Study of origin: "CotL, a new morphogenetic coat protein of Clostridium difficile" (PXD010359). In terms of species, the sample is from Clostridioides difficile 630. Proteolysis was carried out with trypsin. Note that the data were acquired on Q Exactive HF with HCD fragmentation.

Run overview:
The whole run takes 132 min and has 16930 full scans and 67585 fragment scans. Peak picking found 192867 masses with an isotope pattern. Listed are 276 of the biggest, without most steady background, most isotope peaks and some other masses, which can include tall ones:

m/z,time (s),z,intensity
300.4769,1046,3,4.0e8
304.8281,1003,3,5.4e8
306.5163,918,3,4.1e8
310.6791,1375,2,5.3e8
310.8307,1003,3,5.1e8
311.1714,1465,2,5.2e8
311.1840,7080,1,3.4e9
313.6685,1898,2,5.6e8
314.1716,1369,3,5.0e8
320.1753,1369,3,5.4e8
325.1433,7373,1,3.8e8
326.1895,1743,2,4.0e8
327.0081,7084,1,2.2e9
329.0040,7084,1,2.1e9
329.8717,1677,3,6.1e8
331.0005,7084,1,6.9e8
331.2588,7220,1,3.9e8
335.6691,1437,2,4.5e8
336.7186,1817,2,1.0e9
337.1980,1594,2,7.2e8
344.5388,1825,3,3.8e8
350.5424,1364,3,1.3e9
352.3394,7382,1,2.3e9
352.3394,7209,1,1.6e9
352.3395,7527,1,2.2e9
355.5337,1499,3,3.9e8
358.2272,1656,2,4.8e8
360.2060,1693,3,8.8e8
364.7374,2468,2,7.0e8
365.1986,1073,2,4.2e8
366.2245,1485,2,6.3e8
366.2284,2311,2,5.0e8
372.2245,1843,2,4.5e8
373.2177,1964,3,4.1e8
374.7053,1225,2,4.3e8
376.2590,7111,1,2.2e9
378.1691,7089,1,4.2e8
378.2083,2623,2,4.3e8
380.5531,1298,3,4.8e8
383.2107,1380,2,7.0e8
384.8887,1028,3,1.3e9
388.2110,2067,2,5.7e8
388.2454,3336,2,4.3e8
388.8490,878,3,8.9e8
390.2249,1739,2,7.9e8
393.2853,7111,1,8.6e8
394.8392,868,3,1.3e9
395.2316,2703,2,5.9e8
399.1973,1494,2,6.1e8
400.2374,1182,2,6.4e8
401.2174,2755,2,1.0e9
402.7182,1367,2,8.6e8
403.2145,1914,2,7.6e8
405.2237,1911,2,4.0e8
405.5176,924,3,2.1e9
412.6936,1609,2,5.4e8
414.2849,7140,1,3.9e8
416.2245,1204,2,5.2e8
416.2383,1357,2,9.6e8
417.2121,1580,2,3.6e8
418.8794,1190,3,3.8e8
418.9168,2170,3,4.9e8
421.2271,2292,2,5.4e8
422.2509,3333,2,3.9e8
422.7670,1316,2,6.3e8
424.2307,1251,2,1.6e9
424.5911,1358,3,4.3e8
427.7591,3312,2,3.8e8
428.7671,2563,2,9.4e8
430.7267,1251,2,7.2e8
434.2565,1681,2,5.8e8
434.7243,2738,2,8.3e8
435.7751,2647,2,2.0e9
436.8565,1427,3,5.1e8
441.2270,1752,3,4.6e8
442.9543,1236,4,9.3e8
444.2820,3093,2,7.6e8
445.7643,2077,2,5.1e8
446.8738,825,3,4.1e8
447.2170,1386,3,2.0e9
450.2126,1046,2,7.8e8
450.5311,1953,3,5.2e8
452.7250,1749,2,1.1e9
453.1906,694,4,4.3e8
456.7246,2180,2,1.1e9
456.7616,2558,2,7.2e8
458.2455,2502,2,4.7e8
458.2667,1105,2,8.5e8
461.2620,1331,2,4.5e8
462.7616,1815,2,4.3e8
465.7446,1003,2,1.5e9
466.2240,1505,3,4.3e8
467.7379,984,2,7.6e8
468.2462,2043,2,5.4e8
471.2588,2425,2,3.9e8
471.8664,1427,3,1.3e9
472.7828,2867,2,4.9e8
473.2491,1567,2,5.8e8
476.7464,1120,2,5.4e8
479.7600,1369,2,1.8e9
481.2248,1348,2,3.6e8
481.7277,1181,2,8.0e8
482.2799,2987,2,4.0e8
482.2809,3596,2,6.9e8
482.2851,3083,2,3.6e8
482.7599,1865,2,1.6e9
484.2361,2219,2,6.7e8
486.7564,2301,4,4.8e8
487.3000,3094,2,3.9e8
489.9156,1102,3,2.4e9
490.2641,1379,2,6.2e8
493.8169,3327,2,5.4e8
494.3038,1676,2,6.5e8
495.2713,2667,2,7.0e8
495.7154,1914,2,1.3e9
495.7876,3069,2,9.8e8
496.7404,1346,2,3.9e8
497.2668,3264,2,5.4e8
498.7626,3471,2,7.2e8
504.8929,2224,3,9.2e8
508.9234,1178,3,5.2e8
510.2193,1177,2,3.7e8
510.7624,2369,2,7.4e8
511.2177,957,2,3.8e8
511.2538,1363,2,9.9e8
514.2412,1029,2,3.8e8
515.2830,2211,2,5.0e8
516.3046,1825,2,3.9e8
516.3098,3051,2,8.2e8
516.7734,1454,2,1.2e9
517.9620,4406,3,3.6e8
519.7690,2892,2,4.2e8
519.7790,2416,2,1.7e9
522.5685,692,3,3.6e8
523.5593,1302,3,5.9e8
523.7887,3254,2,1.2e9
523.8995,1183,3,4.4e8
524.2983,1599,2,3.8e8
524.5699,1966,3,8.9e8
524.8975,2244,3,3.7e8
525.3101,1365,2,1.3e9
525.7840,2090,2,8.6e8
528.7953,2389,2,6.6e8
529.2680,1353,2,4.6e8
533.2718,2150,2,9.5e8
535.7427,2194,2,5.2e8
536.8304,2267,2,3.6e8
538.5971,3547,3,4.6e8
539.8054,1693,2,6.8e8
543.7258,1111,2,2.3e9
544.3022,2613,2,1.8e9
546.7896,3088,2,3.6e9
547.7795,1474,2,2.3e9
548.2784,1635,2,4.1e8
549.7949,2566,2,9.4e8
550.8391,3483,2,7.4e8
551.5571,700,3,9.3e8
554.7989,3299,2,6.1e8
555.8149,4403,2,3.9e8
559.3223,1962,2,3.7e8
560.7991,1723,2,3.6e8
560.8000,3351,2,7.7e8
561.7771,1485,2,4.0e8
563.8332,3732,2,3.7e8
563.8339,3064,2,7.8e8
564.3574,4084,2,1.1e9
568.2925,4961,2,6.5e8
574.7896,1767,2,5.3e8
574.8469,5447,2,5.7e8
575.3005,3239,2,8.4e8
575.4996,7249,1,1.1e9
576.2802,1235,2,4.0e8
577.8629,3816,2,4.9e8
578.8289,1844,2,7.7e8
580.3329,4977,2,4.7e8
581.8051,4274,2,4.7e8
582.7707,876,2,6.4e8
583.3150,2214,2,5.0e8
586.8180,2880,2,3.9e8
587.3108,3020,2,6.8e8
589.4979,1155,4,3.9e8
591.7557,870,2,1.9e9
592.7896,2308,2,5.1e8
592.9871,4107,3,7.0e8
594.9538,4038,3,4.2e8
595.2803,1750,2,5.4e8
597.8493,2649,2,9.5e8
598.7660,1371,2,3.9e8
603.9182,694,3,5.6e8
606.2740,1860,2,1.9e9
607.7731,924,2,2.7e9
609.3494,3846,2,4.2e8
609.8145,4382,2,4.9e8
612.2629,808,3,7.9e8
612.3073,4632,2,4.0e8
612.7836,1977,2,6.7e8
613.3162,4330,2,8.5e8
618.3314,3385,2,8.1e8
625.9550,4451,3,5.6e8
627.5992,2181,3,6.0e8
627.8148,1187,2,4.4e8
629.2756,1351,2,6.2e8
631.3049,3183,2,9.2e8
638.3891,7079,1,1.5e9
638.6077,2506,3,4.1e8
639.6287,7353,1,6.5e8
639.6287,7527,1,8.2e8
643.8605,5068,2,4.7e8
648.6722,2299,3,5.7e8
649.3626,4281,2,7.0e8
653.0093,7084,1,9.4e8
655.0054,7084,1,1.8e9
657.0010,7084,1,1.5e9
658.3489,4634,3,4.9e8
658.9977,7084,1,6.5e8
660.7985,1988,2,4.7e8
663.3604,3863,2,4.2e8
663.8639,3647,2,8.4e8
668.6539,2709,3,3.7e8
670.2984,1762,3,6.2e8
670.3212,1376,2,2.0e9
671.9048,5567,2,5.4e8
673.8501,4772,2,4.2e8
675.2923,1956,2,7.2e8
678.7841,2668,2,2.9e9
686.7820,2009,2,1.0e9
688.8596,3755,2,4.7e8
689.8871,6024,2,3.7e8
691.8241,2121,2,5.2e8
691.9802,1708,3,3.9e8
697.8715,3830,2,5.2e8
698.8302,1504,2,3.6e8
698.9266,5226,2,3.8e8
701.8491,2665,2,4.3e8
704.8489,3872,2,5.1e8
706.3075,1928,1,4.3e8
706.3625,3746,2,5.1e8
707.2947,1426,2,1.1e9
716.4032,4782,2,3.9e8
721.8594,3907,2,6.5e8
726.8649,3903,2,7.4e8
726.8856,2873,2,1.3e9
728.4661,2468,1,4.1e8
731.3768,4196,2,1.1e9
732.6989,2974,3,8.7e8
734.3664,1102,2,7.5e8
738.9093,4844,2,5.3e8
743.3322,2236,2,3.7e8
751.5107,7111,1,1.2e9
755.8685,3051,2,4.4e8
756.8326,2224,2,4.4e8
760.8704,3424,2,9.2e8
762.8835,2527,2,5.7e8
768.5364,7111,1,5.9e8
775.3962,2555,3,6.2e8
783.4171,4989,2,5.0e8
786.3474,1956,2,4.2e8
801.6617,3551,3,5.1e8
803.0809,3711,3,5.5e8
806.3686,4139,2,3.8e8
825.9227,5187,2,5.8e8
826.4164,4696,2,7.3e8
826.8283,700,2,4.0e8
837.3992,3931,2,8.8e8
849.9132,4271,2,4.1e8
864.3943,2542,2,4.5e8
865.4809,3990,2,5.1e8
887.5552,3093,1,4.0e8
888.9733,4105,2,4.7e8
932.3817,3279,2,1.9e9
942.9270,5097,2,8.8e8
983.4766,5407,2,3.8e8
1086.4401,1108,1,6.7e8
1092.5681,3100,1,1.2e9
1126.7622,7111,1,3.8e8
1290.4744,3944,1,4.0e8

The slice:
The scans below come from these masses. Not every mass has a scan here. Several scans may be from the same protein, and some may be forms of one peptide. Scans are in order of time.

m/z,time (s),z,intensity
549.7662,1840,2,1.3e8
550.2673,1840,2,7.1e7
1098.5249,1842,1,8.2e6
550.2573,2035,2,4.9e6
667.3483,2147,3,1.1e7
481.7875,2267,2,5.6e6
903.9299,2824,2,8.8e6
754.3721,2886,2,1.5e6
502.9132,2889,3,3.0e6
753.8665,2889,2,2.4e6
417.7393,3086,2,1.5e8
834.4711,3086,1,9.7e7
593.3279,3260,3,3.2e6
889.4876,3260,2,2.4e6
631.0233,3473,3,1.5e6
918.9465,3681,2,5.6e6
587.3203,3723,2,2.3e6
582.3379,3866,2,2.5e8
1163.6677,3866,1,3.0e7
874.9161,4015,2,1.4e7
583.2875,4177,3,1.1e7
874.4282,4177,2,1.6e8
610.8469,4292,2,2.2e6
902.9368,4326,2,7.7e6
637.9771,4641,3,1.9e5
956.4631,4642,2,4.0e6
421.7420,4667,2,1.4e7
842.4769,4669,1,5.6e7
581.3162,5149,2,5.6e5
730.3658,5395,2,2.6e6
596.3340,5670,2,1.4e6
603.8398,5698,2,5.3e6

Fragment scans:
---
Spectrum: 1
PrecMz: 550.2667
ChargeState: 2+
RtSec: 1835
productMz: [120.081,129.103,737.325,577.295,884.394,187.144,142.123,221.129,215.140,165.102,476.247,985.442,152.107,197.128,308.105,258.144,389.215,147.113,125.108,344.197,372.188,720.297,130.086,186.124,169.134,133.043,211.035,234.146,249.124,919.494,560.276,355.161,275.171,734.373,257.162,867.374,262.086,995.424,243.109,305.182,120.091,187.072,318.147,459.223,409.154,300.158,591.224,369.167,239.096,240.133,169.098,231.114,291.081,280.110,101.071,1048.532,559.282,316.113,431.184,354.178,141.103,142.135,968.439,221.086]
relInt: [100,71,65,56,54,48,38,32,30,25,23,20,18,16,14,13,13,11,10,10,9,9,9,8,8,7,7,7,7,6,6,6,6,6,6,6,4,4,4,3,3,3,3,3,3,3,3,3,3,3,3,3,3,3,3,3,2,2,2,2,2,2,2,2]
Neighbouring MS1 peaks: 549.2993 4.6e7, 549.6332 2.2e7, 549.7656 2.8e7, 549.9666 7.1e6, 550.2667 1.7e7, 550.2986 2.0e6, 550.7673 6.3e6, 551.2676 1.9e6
Likeliest peptide: LTFC(+57.02)TSNQK isolated at M+1
Chance of being right: 99%
Other candidates: none in contention
Source protein: Pyridoxamine 5'-phosphate oxidase family protein (CD630_02790, Q18D22)
Ion assignments:
* 101.07 = immonium Q
* 120.08 = immonium F
* 129.10 = y1-H2O
* 130.09 = y1-NH3
* 133.04 = immonium C(cam)
* 147.11 = y1
* 187.14 = a2
* 197.13 = b2-H2O
* 215.14 = b2
* 221.13 = int TF-CO
* 231.11 = int TF-H2O
* 243.11 = int NQ
* 249.12 = int TF
* 257.16 = y2-H2O
* 258.14 = y2-NH3
* 262.09 = int C(+57.02)T
* 275.17 = y2
* 280.11 = int FC(+57.02)-CO
* 308.11 = int FC(+57.02)
* 344.20 = b3-H2O
* 369.17 = y6++
* 372.19 = y3-NH3
* 389.22 = y3
* 409.15 = int TFC(+57.02)
* 459.22 = y4-NH3
* 476.25 = y4
* 559.28 = y5-H2O
* 577.30 = y5
* 720.30 = y6-NH3
* 737.33 = y6
* 867.37 = y7-NH3
* 884.39 = y7
* 985.44 = y8

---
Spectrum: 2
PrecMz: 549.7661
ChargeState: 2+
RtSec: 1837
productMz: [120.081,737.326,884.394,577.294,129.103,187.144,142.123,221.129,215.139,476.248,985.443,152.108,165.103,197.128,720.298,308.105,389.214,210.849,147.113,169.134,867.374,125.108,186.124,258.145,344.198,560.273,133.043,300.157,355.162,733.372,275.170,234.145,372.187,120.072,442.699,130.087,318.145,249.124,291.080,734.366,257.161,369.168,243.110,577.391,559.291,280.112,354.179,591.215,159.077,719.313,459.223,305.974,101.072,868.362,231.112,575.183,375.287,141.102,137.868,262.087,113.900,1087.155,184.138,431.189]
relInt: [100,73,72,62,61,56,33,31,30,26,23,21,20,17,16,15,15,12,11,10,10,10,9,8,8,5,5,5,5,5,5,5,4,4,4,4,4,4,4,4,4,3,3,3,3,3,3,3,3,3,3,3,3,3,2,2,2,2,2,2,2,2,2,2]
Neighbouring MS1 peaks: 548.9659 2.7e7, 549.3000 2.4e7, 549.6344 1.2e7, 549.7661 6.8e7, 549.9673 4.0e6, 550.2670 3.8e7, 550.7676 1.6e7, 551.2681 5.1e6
Likeliest peptide: LTFC(+57.02)TSNQK
Chance of being right: 99%
Other candidates: none in contention
Source protein: Pyridoxamine 5'-phosphate oxidase family protein (CD630_02790, Q18D22)
Ion assignments:
* 101.07 = immonium Q
* 120.08 = immonium F
* 129.10 = y1-H2O
* 130.09 = y1-NH3
* 133.04 = immonium C(cam)
* 147.11 = y1
* 187.14 = a2
* 197.13 = b2-H2O
* 215.14 = b2
* 221.13 = int TF-CO
* 231.11 = int TF-H2O
* 243.11 = int NQ
* 249.12 = int TF
* 257.16 = y2-H2O
* 258.15 = y2-NH3
* 262.09 = int C(+57.02)T
* 275.17 = y2
* 280.11 = int FC(+57.02)-CO
* 308.11 = int FC(+57.02)
* 344.20 = b3-H2O
* 369.17 = y6++
* 372.19 = y3-NH3
* 389.21 = y3
* 431.19 = int TSNQ
* 442.70 = y7++
* 459.22 = y4-NH3
* 476.25 = y4
* 560.27 = y5-NH3
* 577.29 = y5
* 719.31 = y6-H2O
* 720.30 = y6-NH3
* 737.33 = y6
* 867.37 = y7-NH3
* 884.39 = y7
* 985.44 = y8

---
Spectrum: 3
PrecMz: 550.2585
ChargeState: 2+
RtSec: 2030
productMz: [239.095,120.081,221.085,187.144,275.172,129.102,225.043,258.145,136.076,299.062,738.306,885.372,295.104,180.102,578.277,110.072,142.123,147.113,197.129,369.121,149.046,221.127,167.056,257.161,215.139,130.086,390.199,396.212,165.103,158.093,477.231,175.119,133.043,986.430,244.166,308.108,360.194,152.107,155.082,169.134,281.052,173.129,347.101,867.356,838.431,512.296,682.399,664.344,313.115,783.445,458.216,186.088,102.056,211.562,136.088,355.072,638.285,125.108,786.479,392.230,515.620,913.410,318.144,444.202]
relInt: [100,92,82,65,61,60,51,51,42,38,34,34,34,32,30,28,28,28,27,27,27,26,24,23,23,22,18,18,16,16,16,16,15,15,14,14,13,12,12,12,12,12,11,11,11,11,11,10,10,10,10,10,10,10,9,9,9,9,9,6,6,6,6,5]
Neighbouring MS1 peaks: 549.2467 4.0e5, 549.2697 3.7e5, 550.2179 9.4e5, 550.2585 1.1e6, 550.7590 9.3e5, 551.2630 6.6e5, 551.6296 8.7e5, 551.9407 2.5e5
Compared with scan 2, this peptide measures about 0.98 Da heavier. Recurring here: scan 2's b2, y1 and y2. Shifted by that mass: that scan's y3 to 390.20, y4 to 477.23, y5 to 578.28, y6 to 738.31, y7 to 885.37.
Likeliest peptide: LTFC(+57.02)TSN(+0.98)QK
Chance of being right: 99%
Other candidates: none in contention
Source protein: Pyridoxamine 5'-phosphate oxidase family protein (CD630_02790, Q18D22)
Ion assignments:
* 120.08 = immonium F
* 129.10 = y1-H2O
* 130.09 = y1-NH3
* 133.04 = immonium C(cam)
* 147.11 = y1
* 187.14 = a2
* 197.13 = b2-H2O
* 215.14 = b2
* 257.16 = y2-H2O
* 258.15 = y2-NH3
* 275.17 = y2
* 390.20 = y3
* 477.23 = y4
* 578.28 = y5
* 738.31 = y6
* 885.37 = y7
* 986.43 = y8

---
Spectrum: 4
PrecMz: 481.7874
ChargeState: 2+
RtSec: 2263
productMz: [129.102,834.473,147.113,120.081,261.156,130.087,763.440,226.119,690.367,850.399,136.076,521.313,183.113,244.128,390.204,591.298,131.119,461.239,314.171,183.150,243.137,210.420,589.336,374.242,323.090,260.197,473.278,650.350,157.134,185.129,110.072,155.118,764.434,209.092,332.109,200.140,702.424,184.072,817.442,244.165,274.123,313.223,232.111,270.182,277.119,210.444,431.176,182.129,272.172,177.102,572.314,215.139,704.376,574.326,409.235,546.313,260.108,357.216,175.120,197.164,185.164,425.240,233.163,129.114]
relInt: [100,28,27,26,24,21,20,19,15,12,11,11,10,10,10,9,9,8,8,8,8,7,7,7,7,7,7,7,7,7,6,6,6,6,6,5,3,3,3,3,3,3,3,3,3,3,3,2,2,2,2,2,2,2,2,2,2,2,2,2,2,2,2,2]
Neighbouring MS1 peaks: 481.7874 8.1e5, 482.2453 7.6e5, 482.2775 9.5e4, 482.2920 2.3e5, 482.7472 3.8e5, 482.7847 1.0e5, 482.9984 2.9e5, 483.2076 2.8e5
Likeliest peptide: KALEFLNK
Chance of being right: 99%
Other candidates: none in contention
Source protein: Pyridoxamine 5'-phosphate oxidase family protein (CD630_02790, Q18D22)
Ion assignments:
* 120.08 = immonium F
* 129.10 = y1-H2O
* 130.09 = y1-NH3
* 147.11 = y1
* 157.13 = int AL-CO
* 182.13 = b2-H2O
* 183.11 = b2-NH3
* 185.13 = int AL
* 200.14 = b2
* 215.14 = int LE-CO
* 243.14 = int LE
* 244.13 = y2-NH3
* 261.16 = y2
* 277.12 = int EF
* 313.22 = b3
* 314.17 = int ALE
* 357.22 = y3-NH3
* 374.24 = y3
* 390.20 = int LEF
* 425.24 = b4-NH3
* 461.24 = int ALEF
* 473.28 = p-NH3++
* 521.31 = y4
* 572.31 = b5-NH3
* 589.34 = b5
* 650.35 = y5
* 702.42 = b6
* 763.44 = y6
* 817.44 = y7-NH3
* 834.47 = y7

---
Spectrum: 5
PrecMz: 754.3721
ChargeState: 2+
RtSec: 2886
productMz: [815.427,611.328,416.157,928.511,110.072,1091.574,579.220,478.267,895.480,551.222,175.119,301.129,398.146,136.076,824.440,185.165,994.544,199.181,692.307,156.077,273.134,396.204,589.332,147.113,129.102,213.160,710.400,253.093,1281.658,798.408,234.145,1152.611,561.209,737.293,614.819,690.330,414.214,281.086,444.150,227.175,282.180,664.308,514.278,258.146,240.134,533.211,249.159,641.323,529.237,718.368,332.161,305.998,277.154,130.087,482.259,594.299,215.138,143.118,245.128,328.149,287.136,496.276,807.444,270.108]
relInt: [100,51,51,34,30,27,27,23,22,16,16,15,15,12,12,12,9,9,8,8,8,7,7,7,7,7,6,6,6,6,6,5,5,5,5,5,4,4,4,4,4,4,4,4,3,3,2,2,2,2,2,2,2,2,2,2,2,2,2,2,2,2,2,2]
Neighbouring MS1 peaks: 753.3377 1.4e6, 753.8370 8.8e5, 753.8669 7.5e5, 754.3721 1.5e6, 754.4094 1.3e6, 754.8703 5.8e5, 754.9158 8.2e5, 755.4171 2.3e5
Likeliest peptide: YDHYIPETLAER isolated at M+1
Chance of being right: 90%
Other candidates: none in contention
Source protein: GTP pyrophosphokinase (CD630_03450, Q18D82)
Ion assignments:
* 110.07 = immonium H
* 136.08 = immonium Y
* 175.12 = y1
* 215.14 = int TL
* 249.16 = int YI-CO
* 253.09 = int DH
* 273.13 = int HY-CO
* 277.15 = int YI
* 287.14 = y2-NH3
* 301.13 = int HY
* 328.15 = int PET
* 398.15 = b3-H2O
* 414.21 = int HYI
* 416.16 = b3
* 529.24 = int DHYI
* 551.22 = a4
* 561.21 = b4-H2O
* 579.22 = b4
* 589.33 = y5
* 614.82 = y10++
* 664.31 = a5
* 692.31 = b5
* 718.37 = y6
* 798.41 = y7-NH3
* 815.43 = y7
* 928.51 = y8
* 1091.57 = y9

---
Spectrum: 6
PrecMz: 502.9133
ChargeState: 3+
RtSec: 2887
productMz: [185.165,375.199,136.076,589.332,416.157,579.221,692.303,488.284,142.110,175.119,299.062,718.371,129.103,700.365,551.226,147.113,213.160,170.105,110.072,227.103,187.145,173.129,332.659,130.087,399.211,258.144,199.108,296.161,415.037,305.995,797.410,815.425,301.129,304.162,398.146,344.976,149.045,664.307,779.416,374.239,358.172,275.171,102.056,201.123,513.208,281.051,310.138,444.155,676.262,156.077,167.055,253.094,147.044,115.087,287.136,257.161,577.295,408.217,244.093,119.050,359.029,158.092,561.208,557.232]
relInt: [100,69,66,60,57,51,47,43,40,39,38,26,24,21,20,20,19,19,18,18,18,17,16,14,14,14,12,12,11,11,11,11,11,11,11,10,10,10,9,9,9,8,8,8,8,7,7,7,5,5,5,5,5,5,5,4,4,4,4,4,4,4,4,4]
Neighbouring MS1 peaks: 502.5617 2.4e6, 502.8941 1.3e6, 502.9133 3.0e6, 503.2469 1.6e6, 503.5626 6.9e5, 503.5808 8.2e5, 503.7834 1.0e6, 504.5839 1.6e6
Likeliest peptide: YDHYIPETLAER
Chance of being right: 99%
Other candidates: none in contention
Source protein: GTP pyrophosphokinase (CD630_03450, Q18D82)
Ion assignments:
* 102.06 = immonium E
* 110.07 = immonium H
* 136.08 = immonium Y
* 158.09 = y1-NH3
* 175.12 = y1
* 199.11 = int PE-CO
* 227.10 = int PE
* 253.09 = int DH
* 287.14 = y2-NH3
* 301.13 = int HY
* 304.16 = y2
* 358.17 = y3-NH3
* 375.20 = y3
* 398.15 = b3-H2O
* 399.21 = y7-H2O++
* 408.22 = y7++
* 416.16 = b3
* 488.28 = y4
* 551.23 = a4
* 561.21 = b4-H2O
* 579.22 = b4
* 589.33 = y5
* 664.31 = a5
* 692.30 = b5
* 700.37 = y6-H2O
* 718.37 = y6
* 797.41 = y7-H2O
* 815.43 = y7

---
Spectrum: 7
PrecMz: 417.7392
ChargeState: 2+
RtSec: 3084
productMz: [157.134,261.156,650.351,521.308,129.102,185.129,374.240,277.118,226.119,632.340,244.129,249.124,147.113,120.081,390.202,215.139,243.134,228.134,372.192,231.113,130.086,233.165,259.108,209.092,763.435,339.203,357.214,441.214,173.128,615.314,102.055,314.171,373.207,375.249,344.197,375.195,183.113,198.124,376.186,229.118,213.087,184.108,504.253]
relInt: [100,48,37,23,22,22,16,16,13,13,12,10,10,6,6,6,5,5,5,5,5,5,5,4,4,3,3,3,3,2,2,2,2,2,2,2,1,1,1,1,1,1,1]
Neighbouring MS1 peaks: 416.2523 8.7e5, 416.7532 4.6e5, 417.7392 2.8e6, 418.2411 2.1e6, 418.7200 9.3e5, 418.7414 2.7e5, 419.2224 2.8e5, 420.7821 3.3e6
Relative to scan 4, the neutral mass is about 128.10 Da lighter. The peaks in common include that scan's y1, y2, y3, y4, y5 and y6. Shifted by that mass: that scan's b3 to 185.13 (b2 here).
Likeliest peptide: ALEFLNK
Chance of being right: 99%
Other candidates: none in contention
Source protein: Pyridoxamine 5'-phosphate oxidase family protein (CD630_02790, Q18D22)
Ion assignments:
* 102.06 = immonium E
* 120.08 = immonium F
* 129.10 = y1-H2O
* 130.09 = y1-NH3
* 147.11 = y1
* 157.13 = a2
* 185.13 = b2
* 215.14 = int LE-CO
* 228.13 = int LN
* 243.13 = int LE
* 244.13 = y2-NH3
* 249.12 = int EF-CO
* 259.11 = int EF-H2O
* 261.16 = y2
* 277.12 = int EF
* 314.17 = b3
* 357.21 = y3-NH3
* 372.19 = int LEF-H2O
* 374.24 = y3
* 390.20 = int LEF
* 521.31 = y4
* 632.34 = y5-H2O
* 650.35 = y5
* 763.44 = y6

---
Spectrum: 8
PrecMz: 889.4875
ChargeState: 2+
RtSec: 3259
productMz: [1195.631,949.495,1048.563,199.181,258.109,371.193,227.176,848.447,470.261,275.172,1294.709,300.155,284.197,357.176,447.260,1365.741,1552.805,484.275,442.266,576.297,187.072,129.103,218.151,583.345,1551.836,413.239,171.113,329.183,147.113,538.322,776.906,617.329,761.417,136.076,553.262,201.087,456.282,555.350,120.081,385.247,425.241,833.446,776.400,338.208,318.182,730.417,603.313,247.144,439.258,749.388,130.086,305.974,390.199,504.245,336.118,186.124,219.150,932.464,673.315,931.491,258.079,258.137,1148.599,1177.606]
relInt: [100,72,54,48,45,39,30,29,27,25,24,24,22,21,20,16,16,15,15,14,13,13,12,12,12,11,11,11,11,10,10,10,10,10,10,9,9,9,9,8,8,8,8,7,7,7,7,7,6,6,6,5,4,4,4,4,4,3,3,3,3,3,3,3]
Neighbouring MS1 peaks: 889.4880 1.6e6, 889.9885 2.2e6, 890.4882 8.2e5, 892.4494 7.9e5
Likeliest peptide: ILGEAVFVTSK(+57.02)ETQAK
Chance of being right: 90%
Other candidates: none in contention
Source protein: Pyridoxamine 5'-phosphate oxidase family protein (CD630_02790, Q18D22)
Ion assignments:
* 120.08 = immonium F
* 129.10 = y1-H2O
* 130.09 = y1-NH3
* 147.11 = y1
* 171.11 = int LG
* 187.07 = int GE
* 199.18 = a2
* 201.09 = int EA
* 218.15 = y2
* 219.15 = int VF-CO
* 227.18 = b2
* 247.14 = int VF
* 258.11 = int GEA
* 284.20 = b3
* 300.16 = int LGE
* 318.18 = int AVF
* 329.18 = y3-NH3
* 357.18 = int GEAV
* 371.19 = int LGEA
* 385.25 = a4
* 413.24 = b4
* 447.26 = y4
* 456.28 = a5
* 484.28 = b5
* 555.35 = a6
* 576.30 = y5
* 583.35 = b6
* 730.42 = b7
* 761.42 = y6
* 776.40 = y14++
* 776.91 = y14++ iso1
* 848.45 = y7
* 931.49 = y8-H2O
* 932.46 = y8-NH3
* 949.50 = y8
* 1048.56 = y9
* 1195.63 = y10
* 1294.71 = y11
* 1365.74 = y12

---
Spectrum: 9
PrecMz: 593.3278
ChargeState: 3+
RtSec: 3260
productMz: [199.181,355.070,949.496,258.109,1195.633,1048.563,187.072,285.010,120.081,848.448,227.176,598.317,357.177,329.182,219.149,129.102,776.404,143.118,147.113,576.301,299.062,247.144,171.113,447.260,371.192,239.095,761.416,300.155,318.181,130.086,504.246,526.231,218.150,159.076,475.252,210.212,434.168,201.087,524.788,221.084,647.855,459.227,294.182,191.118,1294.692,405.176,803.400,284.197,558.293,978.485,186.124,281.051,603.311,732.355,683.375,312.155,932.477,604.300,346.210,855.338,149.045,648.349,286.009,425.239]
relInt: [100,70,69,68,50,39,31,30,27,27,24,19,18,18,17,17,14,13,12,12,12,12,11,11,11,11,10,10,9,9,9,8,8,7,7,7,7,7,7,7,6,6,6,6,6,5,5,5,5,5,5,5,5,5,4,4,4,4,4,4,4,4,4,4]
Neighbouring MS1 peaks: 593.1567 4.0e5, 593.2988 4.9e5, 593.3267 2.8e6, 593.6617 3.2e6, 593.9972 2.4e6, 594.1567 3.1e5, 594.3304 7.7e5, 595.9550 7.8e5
Same neutral mass as scan 8, in a different charge state and at about the same time. Recurring here: that scan's y5, y6, y7, y8, y9, y10, y11 and y14++.
Likeliest peptide: ILGEAVFVTSK(+57.02)ETQAK
Chance of being right: 90%
Other candidates: none in contention
Source protein: Pyridoxamine 5'-phosphate oxidase family protein (CD630_02790, Q18D22)
Ion assignments:
* 120.08 = immonium F
* 129.10 = y1-H2O
* 130.09 = y1-NH3
* 143.12 = int LG-CO
* 147.11 = y1
* 159.08 = int GE-CO
* 171.11 = int LG
* 187.07 = int GE
* 199.18 = a2
* 201.09 = int EA
* 218.15 = y2
* 219.15 = int VF-CO
* 227.18 = b2
* 247.14 = int VF
* 258.11 = int GEA
* 284.20 = b3
* 300.16 = int LGE
* 318.18 = int AVF
* 329.18 = y3-NH3
* 346.21 = y3
* 357.18 = int GEAV
* 371.19 = int LGEA
* 447.26 = y4
* 475.25 = y8++
* 524.79 = y9++
* 558.29 = y5-H2O
* 576.30 = y5
* 598.32 = y10++
* 647.86 = y11++
* 683.38 = y12++
* 761.42 = y6
* 776.40 = y14++
* 848.45 = y7
* 932.48 = y8-NH3
* 949.50 = y8
* 1048.56 = y9
* 1195.63 = y10
* 1294.69 = y11

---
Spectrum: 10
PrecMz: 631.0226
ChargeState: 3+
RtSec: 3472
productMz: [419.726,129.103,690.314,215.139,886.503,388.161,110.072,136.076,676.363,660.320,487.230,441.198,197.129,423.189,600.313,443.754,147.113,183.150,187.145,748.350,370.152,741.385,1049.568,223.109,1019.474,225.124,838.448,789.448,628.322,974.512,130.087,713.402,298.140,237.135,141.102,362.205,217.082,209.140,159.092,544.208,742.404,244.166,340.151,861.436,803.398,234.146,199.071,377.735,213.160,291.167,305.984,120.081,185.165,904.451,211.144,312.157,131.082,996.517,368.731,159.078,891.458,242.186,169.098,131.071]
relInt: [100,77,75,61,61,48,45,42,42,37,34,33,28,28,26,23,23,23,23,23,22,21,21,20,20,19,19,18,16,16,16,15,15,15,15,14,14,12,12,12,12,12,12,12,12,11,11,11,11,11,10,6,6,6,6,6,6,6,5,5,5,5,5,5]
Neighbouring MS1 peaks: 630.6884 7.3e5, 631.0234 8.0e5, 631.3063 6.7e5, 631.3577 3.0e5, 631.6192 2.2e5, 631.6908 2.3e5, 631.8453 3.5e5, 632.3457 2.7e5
Likeliest peptide: SYHVIIKYPINSIAGSK isolated at M+1
Chance of being right: 99%
Other candidates: none in contention
Source protein: GTP pyrophosphokinase (CD630_03450, Q18D82)
Ion assignments:
* 110.07 = immonium H
* 129.10 = y1-H2O
* 130.09 = y1-NH3
* 136.08 = immonium Y
* 147.11 = y1
* 223.11 = a2
* 234.15 = y2
* 291.17 = y3
* 362.21 = y4
* 370.15 = b3-H2O
* 388.16 = b3
* 443.75 = y9++
* 487.23 = b4
* 600.31 = b5
* 676.36 = y7
* 713.40 = b6
* 789.45 = y8
* 886.50 = y9
* 1049.57 = y10

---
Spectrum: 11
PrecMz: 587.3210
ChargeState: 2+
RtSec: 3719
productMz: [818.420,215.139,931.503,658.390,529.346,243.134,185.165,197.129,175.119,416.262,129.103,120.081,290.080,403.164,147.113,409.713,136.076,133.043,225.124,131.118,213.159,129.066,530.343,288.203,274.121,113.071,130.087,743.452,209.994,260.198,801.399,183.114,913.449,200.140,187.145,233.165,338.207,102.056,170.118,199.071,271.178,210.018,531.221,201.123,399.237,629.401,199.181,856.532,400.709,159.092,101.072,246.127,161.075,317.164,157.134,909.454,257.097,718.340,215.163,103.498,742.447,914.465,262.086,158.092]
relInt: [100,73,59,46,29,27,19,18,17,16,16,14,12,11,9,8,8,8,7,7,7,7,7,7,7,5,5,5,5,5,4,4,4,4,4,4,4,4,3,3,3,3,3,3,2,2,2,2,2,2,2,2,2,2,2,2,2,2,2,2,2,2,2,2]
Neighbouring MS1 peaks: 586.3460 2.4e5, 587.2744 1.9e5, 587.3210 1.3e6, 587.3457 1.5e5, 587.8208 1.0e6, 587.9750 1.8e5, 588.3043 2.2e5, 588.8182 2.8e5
Likeliest peptide: EIIC(+57.02)EIQIR
Chance of being right: 99%
Other candidates: none in contention
Source protein: GTP pyrophosphokinase (CD630_03450, Q18D82)
Ion assignments:
* 101.07 = immonium Q
* 102.06 = a1
* 133.04 = immonium C(cam)
* 158.09 = y1-NH3
* 175.12 = y1
* 215.14 = a2
* 225.12 = b2-H2O
* 243.13 = b2
* 246.13 = int IC(+57.02)-CO
* 262.09 = int C(+57.02)E-CO
* 271.18 = y2-NH3
* 274.12 = int IC(+57.02)
* 288.20 = y2
* 290.08 = int C(+57.02)E
* 338.21 = b3-H2O
* 399.24 = y3-NH3
* 400.71 = y6-H2O++
* 403.16 = int IC(+57.02)E
* 409.71 = y6++
* 416.26 = y3
* 529.35 = y4
* 531.22 = int C(+57.02)EIQ
* 658.39 = y5
* 801.40 = y6-NH3
* 818.42 = y6
* 931.50 = y7

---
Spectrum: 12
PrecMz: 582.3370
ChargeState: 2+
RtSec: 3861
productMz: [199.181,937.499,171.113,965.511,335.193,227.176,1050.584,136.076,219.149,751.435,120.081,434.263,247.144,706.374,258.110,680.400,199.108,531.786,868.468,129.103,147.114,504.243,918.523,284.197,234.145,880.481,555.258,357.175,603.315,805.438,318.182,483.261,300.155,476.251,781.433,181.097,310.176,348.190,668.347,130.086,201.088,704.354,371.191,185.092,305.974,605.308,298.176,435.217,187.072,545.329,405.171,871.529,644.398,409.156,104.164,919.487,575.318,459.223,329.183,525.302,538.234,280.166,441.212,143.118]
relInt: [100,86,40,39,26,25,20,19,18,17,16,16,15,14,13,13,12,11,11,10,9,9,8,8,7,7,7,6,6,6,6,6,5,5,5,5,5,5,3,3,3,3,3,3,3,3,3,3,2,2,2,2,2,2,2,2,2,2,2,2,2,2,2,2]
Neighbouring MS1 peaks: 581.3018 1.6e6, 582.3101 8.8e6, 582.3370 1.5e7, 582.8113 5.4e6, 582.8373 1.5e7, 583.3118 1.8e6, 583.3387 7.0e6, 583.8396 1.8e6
Against scan 8, the neutral mass is about 614.30 Da lighter. Recurring here: scan 8's b2, b3 and y1. Moved by the same mass: that scan's y7 to 234.15 (y2 here), y8 to 335.19 (y3 here), y9 to 434.26 (y4 here), y11 to 680.40 (y6 here), y12 to 751.44 (y7 here).
Likeliest peptide: ILGEAVFVTSK
Chance of being right: 99%
Other candidates: none in contention
Source protein: Pyridoxamine 5'-phosphate oxidase family protein (CD630_02790, Q18D22)
Ion assignments:
* 120.08 = immonium F
* 129.10 = y1-H2O
* 130.09 = y1-NH3
* 143.12 = int LG-CO
* 147.11 = y1
* 171.11 = int LG
* 187.07 = int GE
* 199.18 = a2
* 201.09 = int EA
* 219.15 = int VF-CO
* 227.18 = b2
* 234.15 = y2
* 247.14 = int VF
* 258.11 = int GEA
* 284.20 = b3
* 300.16 = int LGE
* 318.18 = int AVF
* 335.19 = y3
* 348.19 = int FVT
* 357.18 = int GEAV
* 371.19 = int LGEA
* 434.26 = y4
* 680.40 = y6
* 751.44 = y7
* 880.48 = y8
* 919.49 = y9-H2O
* 937.50 = y9
* 1050.58 = y10

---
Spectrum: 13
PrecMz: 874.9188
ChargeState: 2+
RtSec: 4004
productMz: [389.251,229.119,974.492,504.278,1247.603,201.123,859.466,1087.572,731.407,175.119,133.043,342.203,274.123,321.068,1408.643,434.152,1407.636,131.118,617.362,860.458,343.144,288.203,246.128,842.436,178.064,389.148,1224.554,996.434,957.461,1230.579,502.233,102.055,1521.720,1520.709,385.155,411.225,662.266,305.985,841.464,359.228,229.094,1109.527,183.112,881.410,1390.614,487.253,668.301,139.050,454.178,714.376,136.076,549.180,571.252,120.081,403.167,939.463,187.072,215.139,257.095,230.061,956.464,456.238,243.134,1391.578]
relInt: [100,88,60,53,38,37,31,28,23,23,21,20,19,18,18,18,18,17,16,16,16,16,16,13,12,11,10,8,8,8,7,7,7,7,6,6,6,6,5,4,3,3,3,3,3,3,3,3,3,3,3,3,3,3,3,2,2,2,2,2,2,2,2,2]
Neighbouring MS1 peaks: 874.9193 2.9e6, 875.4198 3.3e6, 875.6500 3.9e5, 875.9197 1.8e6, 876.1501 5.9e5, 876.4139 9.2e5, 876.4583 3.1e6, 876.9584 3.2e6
Likeliest peptide: VELC(+57.02)C(+57.02)IDQNLN(+0.98)TLR
Chance of being right: 99%
Other candidates: none in contention
Source protein: Pyridoxamine 5'-phosphate oxidase family protein (CD630_02790, Q18D22)
Ion assignments:
* 102.06 = immonium E
* 133.04 = immonium C(cam)
* 175.12 = y1
* 201.12 = a2
* 215.14 = int TL
* 229.12 = b2
* 243.13 = int EL
* 246.13 = int LC(+57.02)-CO
* 274.12 = int LC(+57.02)
* 288.20 = y2
* 321.07 = int C(+57.02)C(+57.02)
* 342.20 = b3
* 385.16 = int ELC(+57.02)-H2O
* 389.15 = int C(+57.02)ID
* 389.25 = y3
* 403.17 = int ELC(+57.02)
* 434.15 = int LC(+57.02)C(+57.02)
* 487.25 = y4-NH3
* 502.23 = b4
* 504.28 = y4
* 549.18 = int C(+57.02)C(+57.02)ID
* 617.36 = y5
* 662.27 = b5
* 714.38 = y6-NH3
* 731.41 = y6
* 842.44 = y7-NH3
* 859.47 = y7
* 957.46 = y8-NH3
* 974.49 = y8
* 1087.57 = y9
* 1230.58 = y10-NH3
* 1247.60 = y10
* 1390.61 = y11-NH3
* 1407.64 = y11
* 1408.64 = y11 iso1
* 1520.71 = y12
* 1521.72 = y12 iso1

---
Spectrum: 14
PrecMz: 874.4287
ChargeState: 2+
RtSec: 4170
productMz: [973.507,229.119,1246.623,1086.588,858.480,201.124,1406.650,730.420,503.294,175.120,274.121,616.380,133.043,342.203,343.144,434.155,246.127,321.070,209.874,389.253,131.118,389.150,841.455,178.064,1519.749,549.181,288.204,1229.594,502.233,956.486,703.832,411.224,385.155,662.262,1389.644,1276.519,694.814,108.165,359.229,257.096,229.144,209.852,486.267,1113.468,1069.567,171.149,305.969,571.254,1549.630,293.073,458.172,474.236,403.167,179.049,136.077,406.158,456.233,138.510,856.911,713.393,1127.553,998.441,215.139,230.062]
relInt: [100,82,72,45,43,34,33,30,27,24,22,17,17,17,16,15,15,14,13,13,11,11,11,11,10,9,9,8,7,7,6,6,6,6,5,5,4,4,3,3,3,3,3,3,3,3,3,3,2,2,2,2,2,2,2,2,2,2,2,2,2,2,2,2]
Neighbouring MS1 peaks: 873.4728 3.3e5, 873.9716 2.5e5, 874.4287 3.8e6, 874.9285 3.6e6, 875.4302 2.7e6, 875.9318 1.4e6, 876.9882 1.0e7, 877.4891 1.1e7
Relative to scan 13, the neutral mass is about 0.98 Da lighter. Shared peaks include scan 13's b2, b3, b4, b5, y1, y2 and y3. Shifted by that mass: scan 13's y4 to 503.29, y5 to 616.38, y6 to 730.42, y7 to 858.48, y8 to 973.51.
Likeliest peptide: VELC(+57.02)C(+57.02)IDQNLNTLR
Chance of being right: 99%
Other candidates: none in contention
Source protein: Pyridoxamine 5'-phosphate oxidase family protein (CD630_02790, Q18D22)
Ion assignments:
* 133.04 = immonium C(cam)
* 175.12 = y1
* 201.12 = a2
* 215.14 = int TL
* 229.12 = b2
* 246.13 = int LC(+57.02)-CO
* 274.12 = int LC(+57.02)
* 288.20 = y2
* 293.07 = int C(+57.02)C(+57.02)-CO
* 321.07 = int C(+57.02)C(+57.02)
* 342.20 = b3
* 385.16 = int ELC(+57.02)-H2O
* 389.15 = int C(+57.02)ID
* 389.25 = y3
* 403.17 = int ELC(+57.02)
* 434.16 = int LC(+57.02)C(+57.02)
* 474.24 = a4
* 486.27 = y4-NH3
* 502.23 = b4
* 503.29 = y4
* 549.18 = int C(+57.02)C(+57.02)ID
* 616.38 = y5
* 662.26 = b5
* 703.83 = y11++
* 713.39 = y6-NH3
* 730.42 = y6
* 841.46 = y7-NH3
* 858.48 = y7
* 956.49 = y8-NH3
* 973.51 = y8
* 1069.57 = y9-NH3
* 1086.59 = y9
* 1229.59 = y10-NH3
* 1246.62 = y10
* 1406.65 = y11
* 1519.75 = y12

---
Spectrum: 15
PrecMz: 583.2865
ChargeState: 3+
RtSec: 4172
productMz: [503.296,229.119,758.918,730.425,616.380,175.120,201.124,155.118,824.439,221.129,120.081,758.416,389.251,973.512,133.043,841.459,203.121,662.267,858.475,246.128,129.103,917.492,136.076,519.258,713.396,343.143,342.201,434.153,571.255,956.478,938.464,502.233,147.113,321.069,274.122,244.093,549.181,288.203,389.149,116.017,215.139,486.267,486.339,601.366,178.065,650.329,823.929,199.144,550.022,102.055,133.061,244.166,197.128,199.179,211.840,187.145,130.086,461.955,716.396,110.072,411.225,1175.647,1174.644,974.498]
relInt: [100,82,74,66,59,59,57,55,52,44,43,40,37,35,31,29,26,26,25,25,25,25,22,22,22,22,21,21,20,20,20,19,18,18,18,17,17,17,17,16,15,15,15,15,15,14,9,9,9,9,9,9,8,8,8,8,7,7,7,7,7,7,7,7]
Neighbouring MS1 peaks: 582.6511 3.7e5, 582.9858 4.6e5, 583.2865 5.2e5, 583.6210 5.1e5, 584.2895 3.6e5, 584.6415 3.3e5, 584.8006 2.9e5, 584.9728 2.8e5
The same neutral mass as scan 14, in a different charge state and at about the same time. The peaks in common include scan 14's y1, y2, y3, y4, y5, y6, y7 and y8.
Likeliest peptide: VELC(+57.02)C(+57.02)IDQNLNTLR
Chance of being right: 99%
Other candidates: none in contention
Source protein: Pyridoxamine 5'-phosphate oxidase family protein (CD630_02790, Q18D22)
Ion assignments:
* 102.06 = immonium E
* 133.04 = immonium C(cam)
* 175.12 = y1
* 187.15 = int TL-CO
* 197.13 = int TL-H2O
* 201.12 = a2
* 215.14 = int TL
* 229.12 = b2
* 244.09 = int DQ
* 246.13 = int LC(+57.02)-CO
* 274.12 = int LC(+57.02)
* 288.20 = y2
* 321.07 = int C(+57.02)C(+57.02)
* 342.20 = b3
* 389.15 = int C(+57.02)ID
* 389.25 = y3
* 434.15 = int LC(+57.02)C(+57.02)
* 486.27 = y4-NH3
* 502.23 = b4
* 503.30 = y4
* 549.18 = int C(+57.02)C(+57.02)ID
* 616.38 = y5
* 662.27 = b5
* 713.40 = y6-NH3
* 730.43 = y6
* 841.46 = y7-NH3
* 858.48 = y7
* 956.48 = y8-NH3
* 973.51 = y8
Probable second peptide in the scan: VMGQRPLTFDDVVIR, 3+, precursor 582.65. Ions: y4 486.34, y5 601.37, y6 716.40, y10 1174.64

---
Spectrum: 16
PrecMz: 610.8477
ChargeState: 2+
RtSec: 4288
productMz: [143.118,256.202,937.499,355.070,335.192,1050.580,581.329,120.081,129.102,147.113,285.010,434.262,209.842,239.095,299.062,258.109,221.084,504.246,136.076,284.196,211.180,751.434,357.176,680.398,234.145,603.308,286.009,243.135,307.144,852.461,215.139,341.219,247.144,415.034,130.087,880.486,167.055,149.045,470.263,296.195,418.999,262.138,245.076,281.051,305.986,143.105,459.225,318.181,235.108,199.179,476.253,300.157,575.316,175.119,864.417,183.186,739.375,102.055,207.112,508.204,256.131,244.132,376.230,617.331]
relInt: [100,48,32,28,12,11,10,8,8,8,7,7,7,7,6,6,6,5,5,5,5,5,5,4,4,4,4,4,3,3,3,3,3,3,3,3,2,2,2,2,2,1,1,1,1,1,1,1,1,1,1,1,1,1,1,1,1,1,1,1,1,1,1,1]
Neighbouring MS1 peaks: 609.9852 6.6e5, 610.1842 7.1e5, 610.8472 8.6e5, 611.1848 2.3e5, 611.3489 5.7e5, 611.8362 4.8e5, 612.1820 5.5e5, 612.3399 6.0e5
Against scan 12, the neutral mass is about 57.02 Da heavier. The peaks in common include scan 12's y1, y2, y3, y4, y6, y7, y9 and y10. Moved by the same mass: that scan's b2 to 284.20, b3 to 341.22.
Likeliest peptide: (+57.02)-ILGEAVFVTSK
Chance of being right: 90%
Other candidates: none in contention
Source protein: Pyridoxamine 5'-phosphate oxidase family protein (CD630_02790, Q18D22)
Ion assignments:
* 102.06 = immonium E
* 120.08 = immonium F
* 129.10 = y1-H2O
* 130.09 = y1-NH3
* 143.12 = a1
* 147.11 = y1
* 234.15 = y2
* 247.14 = int VF
* 256.20 = a2
* 258.11 = int GEA
* 284.20 = b2
* 300.16 = int LGE
* 318.18 = int AVF
* 335.19 = y3
* 341.22 = b3
* 357.18 = int GEAV
* 434.26 = y4
* 470.26 = b4
* 581.33 = y5
* 680.40 = y6
* 751.43 = y7
* 937.50 = y9
* 1050.58 = y10

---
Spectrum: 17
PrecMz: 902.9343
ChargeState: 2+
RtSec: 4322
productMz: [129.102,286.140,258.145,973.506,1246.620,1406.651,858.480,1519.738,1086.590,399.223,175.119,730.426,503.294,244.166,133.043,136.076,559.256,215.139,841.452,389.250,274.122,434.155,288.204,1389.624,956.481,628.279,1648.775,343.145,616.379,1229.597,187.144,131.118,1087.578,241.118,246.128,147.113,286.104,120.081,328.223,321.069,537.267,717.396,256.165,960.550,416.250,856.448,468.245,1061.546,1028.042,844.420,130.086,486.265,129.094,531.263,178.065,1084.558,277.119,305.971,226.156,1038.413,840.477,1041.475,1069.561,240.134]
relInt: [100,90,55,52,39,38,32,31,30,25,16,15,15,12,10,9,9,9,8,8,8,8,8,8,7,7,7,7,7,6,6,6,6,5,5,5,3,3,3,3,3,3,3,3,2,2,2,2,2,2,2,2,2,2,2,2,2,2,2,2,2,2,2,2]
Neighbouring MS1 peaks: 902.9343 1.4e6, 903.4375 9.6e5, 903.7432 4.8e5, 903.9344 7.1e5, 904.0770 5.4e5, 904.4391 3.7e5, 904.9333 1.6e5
Against scan 14, this peptide measures about 57.01 Da heavier. The peaks in common include scan 14's y5, y6, y7, y8, y9, y10, y11 and y12. Moved by the same mass: scan 14's b3 to 399.22, b4 to 559.26.
Likeliest peptide: (+57.02)-VELC(+57.02)C(+57.02)IDQNLNTLR
Chance of being right: 85%
Other candidates: none in contention
Source protein: Pyridoxamine 5'-phosphate oxidase family protein (CD630_02790, Q18D22)
Ion assignments:
* 129.10 = a1
* 133.04 = immonium C(cam)
* 175.12 = y1
* 187.14 = int TL-CO
* 215.14 = int TL
* 246.13 = int LC(+57.02)-CO
* 258.15 = a2
* 274.12 = int LC(+57.02)
* 286.14 = b2
* 288.20 = y2
* 321.07 = int C(+57.02)C(+57.02)
* 389.25 = y3
* 399.22 = b3
* 434.16 = int LC(+57.02)C(+57.02)
* 486.27 = y4-NH3
* 503.29 = y4
* 531.26 = a4
* 559.26 = b4
* 616.38 = y5
* 730.43 = y6
* 841.45 = y7-NH3
* 858.48 = y7
* 956.48 = y8-NH3
* 973.51 = y8
* 1069.56 = y9-NH3
* 1086.59 = y9
* 1229.60 = y10-NH3
* 1246.62 = y10
* 1389.62 = y11-NH3
* 1406.65 = y11
* 1519.74 = y12
* 1648.78 = y13

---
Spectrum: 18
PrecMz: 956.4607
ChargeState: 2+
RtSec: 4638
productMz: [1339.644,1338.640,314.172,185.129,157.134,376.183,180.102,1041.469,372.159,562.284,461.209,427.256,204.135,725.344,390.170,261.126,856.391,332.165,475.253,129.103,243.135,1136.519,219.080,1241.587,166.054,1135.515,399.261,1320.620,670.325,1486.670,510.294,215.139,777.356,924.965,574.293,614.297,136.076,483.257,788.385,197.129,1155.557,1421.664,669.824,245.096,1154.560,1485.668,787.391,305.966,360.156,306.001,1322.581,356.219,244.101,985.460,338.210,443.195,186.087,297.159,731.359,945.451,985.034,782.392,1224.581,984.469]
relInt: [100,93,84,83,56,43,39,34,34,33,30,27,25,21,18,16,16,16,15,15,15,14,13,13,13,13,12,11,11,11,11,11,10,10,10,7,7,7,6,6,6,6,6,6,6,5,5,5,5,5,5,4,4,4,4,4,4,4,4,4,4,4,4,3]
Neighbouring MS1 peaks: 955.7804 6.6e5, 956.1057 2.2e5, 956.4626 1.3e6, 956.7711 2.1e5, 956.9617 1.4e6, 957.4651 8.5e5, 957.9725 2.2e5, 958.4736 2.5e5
Likeliest peptide: ALEIM(+15.99)PSLGQMYSVGDGK
Chance of being right: 99%
Other candidates: none in contention
Source protein: Pyridoxamine 5'-phosphate oxidase family protein (CD630_02790, Q18D22)
Ion assignments:
* 129.10 = y1-H2O
* 136.08 = immonium Y
* 157.13 = a2
* 185.13 = b2
* 186.09 = int GQ
* 204.14 = y2
* 215.14 = int LE-CO
* 243.14 = int LE
* 245.10 = int M(+15.99)P
* 261.13 = int IM(+15.99)
* 314.17 = b3
* 338.21 = int LEI-H2O
* 356.22 = int LEI
* 372.16 = int EIM(+15.99)-H2O
* 376.18 = y4
* 390.17 = int EIM(+15.99)
* 399.26 = a4
* 427.26 = b4
* 475.25 = y5
* 483.26 = int PSLGQ
* 510.29 = b5-CH4SO
* 562.28 = y6
* 574.29 = b5
* 614.30 = int PSLGQM
* 669.82 = y13++
* 725.34 = y7
* 856.39 = y8
* 1041.47 = y10
* 1154.56 = y11
* 1155.56 = y11 iso1
* 1241.59 = y12
* 1320.62 = y13-H2O
* 1338.64 = y13
* 1339.64 = y13 iso1
* 1485.67 = y14

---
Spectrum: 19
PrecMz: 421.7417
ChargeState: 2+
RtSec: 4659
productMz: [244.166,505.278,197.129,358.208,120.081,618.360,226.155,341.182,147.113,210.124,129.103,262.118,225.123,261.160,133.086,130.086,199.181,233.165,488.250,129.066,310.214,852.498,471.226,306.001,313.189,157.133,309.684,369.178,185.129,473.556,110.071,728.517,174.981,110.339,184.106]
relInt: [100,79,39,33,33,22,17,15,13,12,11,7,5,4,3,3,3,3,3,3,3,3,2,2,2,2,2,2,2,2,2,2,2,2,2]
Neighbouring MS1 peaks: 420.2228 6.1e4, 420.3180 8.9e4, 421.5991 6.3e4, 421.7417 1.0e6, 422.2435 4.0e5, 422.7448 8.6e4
Likeliest peptide: (-17.03)-QLIFNPK
Chance of being right: 98%
Other candidates: none in contention
Source protein: Pyridoxamine 5'-phosphate oxidase family protein (CD630_02790, Q18D22)
Ion assignments:
* 120.08 = immonium F
* 129.10 = y1-H2O
* 130.09 = y1-NH3
* 147.11 = y1
* 197.13 = a2
* 225.12 = b2
* 226.16 = y2-H2O
* 233.17 = int IF-CO
* 244.17 = y2
* 261.16 = int IF
* 262.12 = int FN
* 309.68 = y5++
* 310.21 = a3
* 341.18 = y3-NH3
* 358.21 = y3
* 488.25 = y4-NH3
* 505.28 = y4
* 618.36 = y5

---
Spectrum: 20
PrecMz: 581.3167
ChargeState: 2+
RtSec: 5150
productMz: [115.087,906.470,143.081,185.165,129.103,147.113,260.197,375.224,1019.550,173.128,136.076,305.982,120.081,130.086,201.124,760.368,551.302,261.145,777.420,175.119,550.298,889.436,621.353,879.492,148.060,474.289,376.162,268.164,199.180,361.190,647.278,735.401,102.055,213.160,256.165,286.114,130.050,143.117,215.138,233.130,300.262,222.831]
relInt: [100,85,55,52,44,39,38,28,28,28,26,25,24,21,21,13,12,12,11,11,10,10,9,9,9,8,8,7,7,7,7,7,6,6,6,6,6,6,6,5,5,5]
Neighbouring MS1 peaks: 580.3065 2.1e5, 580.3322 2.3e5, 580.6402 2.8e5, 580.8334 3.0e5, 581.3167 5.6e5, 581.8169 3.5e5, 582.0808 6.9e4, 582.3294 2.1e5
Likeliest peptide: unidentified

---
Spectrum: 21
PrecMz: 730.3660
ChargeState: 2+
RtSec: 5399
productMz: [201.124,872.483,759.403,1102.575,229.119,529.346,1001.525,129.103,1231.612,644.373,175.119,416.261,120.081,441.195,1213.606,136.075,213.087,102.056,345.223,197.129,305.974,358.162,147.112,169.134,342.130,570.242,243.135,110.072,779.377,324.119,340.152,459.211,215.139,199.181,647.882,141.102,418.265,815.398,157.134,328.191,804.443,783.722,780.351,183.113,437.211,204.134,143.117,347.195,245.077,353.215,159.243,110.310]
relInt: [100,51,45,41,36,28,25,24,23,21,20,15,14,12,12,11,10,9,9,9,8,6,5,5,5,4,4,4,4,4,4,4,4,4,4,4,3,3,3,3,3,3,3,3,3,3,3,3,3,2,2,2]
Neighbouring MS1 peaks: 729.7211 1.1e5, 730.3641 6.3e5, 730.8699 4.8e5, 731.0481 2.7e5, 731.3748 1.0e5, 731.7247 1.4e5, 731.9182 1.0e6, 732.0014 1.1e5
Likeliest peptide: DIETEIDDIAGIR
Chance of being right: 99%
Other candidates: none in contention
Source protein: GTP pyrophosphokinase (CD630_03450, Q18D82)
Ion assignments:
* 102.06 = immonium E
* 175.12 = y1
* 201.12 = a2
* 215.14 = int IE-CO
* 229.12 = b2
* 243.14 = int IE
* 340.15 = b3-H2O
* 345.22 = y3
* 358.16 = b3
* 416.26 = y4
* 441.20 = b4-H2O
* 459.21 = b4
* 529.35 = y5
* 570.24 = b5-H2O
* 644.37 = y6
* 759.40 = y7
* 872.48 = y8
* 1001.53 = y9
* 1102.58 = y10
* 1213.61 = y11-H2O
* 1231.61 = y11

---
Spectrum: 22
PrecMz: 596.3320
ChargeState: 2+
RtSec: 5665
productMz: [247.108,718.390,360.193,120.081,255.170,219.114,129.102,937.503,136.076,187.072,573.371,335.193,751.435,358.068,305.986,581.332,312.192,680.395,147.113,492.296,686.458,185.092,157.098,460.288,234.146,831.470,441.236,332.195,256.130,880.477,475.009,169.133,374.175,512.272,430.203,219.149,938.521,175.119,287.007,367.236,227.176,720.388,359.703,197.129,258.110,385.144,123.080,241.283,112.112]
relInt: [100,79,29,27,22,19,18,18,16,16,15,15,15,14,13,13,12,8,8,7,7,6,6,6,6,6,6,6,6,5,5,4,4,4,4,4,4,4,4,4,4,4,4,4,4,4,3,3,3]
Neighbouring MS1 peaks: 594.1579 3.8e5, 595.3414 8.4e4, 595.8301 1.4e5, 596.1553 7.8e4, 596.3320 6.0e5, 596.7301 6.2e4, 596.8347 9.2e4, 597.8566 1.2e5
Relative to scan 12, the neutral mass is about 27.99 Da heavier. Recurring here: scan 12's y1, y2, y3, y6, y7, y8 and y9. Moved by the same mass: that scan's b2 to 255.17, b3 to 312.19.
Likeliest peptide: (+27.99)-ILGEAVFVTSK
Chance of being right: 85%
Other candidates: none in contention
Source protein: Pyridoxamine 5'-phosphate oxidase family protein (CD630_02790, Q18D22)
Ion assignments:
* 120.08 = immonium F
* 129.10 = y1-H2O
* 147.11 = y1
* 227.18 = a2
* 234.15 = y2
* 255.17 = b2
* 258.11 = int GEA
* 312.19 = b3
* 335.19 = y3
* 441.24 = b4
* 512.27 = b5
* 581.33 = y5
* 680.40 = y6
* 751.44 = y7
* 880.48 = y8
* 937.50 = y9

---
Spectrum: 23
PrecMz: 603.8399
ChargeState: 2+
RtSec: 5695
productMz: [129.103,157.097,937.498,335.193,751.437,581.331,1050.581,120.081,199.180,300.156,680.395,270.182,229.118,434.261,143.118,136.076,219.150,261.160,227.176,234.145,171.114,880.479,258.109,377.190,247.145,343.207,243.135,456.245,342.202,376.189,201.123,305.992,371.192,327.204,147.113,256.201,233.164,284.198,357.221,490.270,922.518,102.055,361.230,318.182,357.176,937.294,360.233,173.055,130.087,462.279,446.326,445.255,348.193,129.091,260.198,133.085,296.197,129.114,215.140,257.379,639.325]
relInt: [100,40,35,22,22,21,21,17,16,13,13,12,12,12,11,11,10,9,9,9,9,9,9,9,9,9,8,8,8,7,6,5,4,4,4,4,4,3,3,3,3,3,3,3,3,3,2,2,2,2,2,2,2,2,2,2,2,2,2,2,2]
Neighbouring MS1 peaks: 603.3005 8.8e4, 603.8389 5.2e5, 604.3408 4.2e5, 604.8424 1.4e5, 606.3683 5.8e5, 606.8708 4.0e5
Relative to scan 16, the neutral mass is about 14.02 Da lighter. Shared peaks include that scan's y2, y3, y4, y5, y6, y7, y9 and y10. Shifted by that mass: scan 16's b2 to 270.18, b3 to 327.20, b4 to 456.25.
Likeliest peptide: (+43.01)-ILGEAVFVTSK
Chance of being right: 90%
Other candidates: none in contention
Source protein: Pyridoxamine 5'-phosphate oxidase family protein (CD630_02790, Q18D22)
Ion assignments:
* 102.06 = immonium E
* 120.08 = immonium F
* 129.10 = a1
* 130.09 = y1-NH3
* 143.12 = int LG-CO
* 147.11 = y1
* 157.10 = b1
* 171.11 = int LG
* 201.12 = int VT
* 219.15 = int VF-CO
* 234.15 = y2
* 247.15 = int VF
* 258.11 = int GEA
* 270.18 = b2
* 300.16 = int LGE
* 318.18 = int AVF
* 327.20 = b3
* 335.19 = y3
* 348.19 = int FVT
* 357.18 = int GEAV
* 371.19 = int LGEA
* 434.26 = y4
* 456.25 = b4
* 581.33 = y5
* 680.40 = y6
* 751.44 = y7
* 880.48 = y8
* 937.50 = y9
* 1050.58 = y10

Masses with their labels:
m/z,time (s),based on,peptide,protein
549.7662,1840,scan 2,LTFC(+57.02)TSNQK,Pyridoxamine 5'-phosphate oxidase family protein (Q18D22)
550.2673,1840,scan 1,LTFC(+57.02)TSNQK isolated at M+1,Pyridoxamine 5'-phosphate oxidase family protein (Q18D22)
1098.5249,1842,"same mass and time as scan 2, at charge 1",LTFC(+57.02)TSNQK,Pyridoxamine 5'-phosphate oxidase family protein (Q18D22)
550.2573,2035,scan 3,LTFC(+57.02)TSN(+0.98)QK,Pyridoxamine 5'-phosphate oxidase family protein (Q18D22)
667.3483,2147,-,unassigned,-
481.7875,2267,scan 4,KALEFLNK,Pyridoxamine 5'-phosphate oxidase family protein (Q18D22)
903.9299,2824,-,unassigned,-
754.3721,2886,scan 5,YDHYIPETLAER isolated at M+1,GTP pyrophosphokinase (Q18D82)
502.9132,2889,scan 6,YDHYIPETLAER,GTP pyrophosphokinase (Q18D82)
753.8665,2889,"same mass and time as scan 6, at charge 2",YDHYIPETLAER,GTP pyrophosphokinase (Q18D82)
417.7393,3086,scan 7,ALEFLNK,Pyridoxamine 5'-phosphate oxidase family protein (Q18D22)
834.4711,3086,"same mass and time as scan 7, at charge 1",ALEFLNK,Pyridoxamine 5'-phosphate oxidase family protein (Q18D22)
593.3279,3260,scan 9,ILGEAVFVTSK(+57.02)ETQAK,Pyridoxamine 5'-phosphate oxidase family protein (Q18D22)
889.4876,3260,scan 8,ILGEAVFVTSK(+57.02)ETQAK,Pyridoxamine 5'-phosphate oxidase family protein (Q18D22)
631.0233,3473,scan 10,SYHVIIKYPINSIAGSK isolated at M+1,GTP pyrophosphokinase (Q18D82)
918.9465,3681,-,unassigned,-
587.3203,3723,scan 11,EIIC(+57.02)EIQIR,GTP pyrophosphokinase (Q18D82)
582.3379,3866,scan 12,ILGEAVFVTSK,Pyridoxamine 5'-phosphate oxidase family protein (Q18D22)
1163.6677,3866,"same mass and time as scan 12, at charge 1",ILGEAVFVTSK,Pyridoxamine 5'-phosphate oxidase family protein (Q18D22)
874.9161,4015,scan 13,VELC(+57.02)C(+57.02)IDQNLN(+0.98)TLR,Pyridoxamine 5'-phosphate oxidase family protein (Q18D22)
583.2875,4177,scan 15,VELC(+57.02)C(+57.02)IDQNLNTLR,Pyridoxamine 5'-phosphate oxidase family protein (Q18D22)
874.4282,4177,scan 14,VELC(+57.02)C(+57.02)IDQNLNTLR,Pyridoxamine 5'-phosphate oxidase family protein (Q18D22)
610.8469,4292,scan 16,(+57.02)-ILGEAVFVTSK,Pyridoxamine 5'-phosphate oxidase family protein (Q18D22)
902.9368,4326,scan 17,(+57.02)-VELC(+57.02)C(+57.02)IDQNLNTLR,Pyridoxamine 5'-phosphate oxidase family protein (Q18D22)
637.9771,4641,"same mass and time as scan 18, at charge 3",ALEIM(+15.99)PSLGQMYSVGDGK,Pyridoxamine 5'-phosphate oxidase family protein (Q18D22)
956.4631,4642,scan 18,ALEIM(+15.99)PSLGQMYSVGDGK,Pyridoxamine 5'-phosphate oxidase family protein (Q18D22)
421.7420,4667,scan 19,(-17.03)-QLIFNPK,Pyridoxamine 5'-phosphate oxidase family protein (Q18D22)
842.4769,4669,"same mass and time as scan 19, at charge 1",(-17.03)-QLIFNPK,Pyridoxamine 5'-phosphate oxidase family protein (Q18D22)
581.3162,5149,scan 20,unassigned,-
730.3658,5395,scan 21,DIETEIDDIAGIR,GTP pyrophosphokinase (Q18D82)
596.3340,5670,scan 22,(+27.99)-ILGEAVFVTSK,Pyridoxamine 5'-phosphate oxidase family protein (Q18D22)
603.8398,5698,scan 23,(+43.01)-ILGEAVFVTSK,Pyridoxamine 5'-phosphate oxidase family protein (Q18D22)

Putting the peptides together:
- Scans 1, 2, 3, 4, 7, 8, 9, 12, 13, 14, 15, 16, 17, 18, 19, 22 and 23: 8 peptides of Pyridoxamine 5'-phosphate oxidase family protein (CD630_02790, Q18D22). These scans cover residues 2-9, 39-47 and 52-106 of its 131 residues.
- Scans 5, 6, 10, 11 and 21: 4 peptides of GTP pyrophosphokinase (CD630_03450, Q18D82). These scans cover residues 64-76, 117-142 and 160-171 of its 270 residues.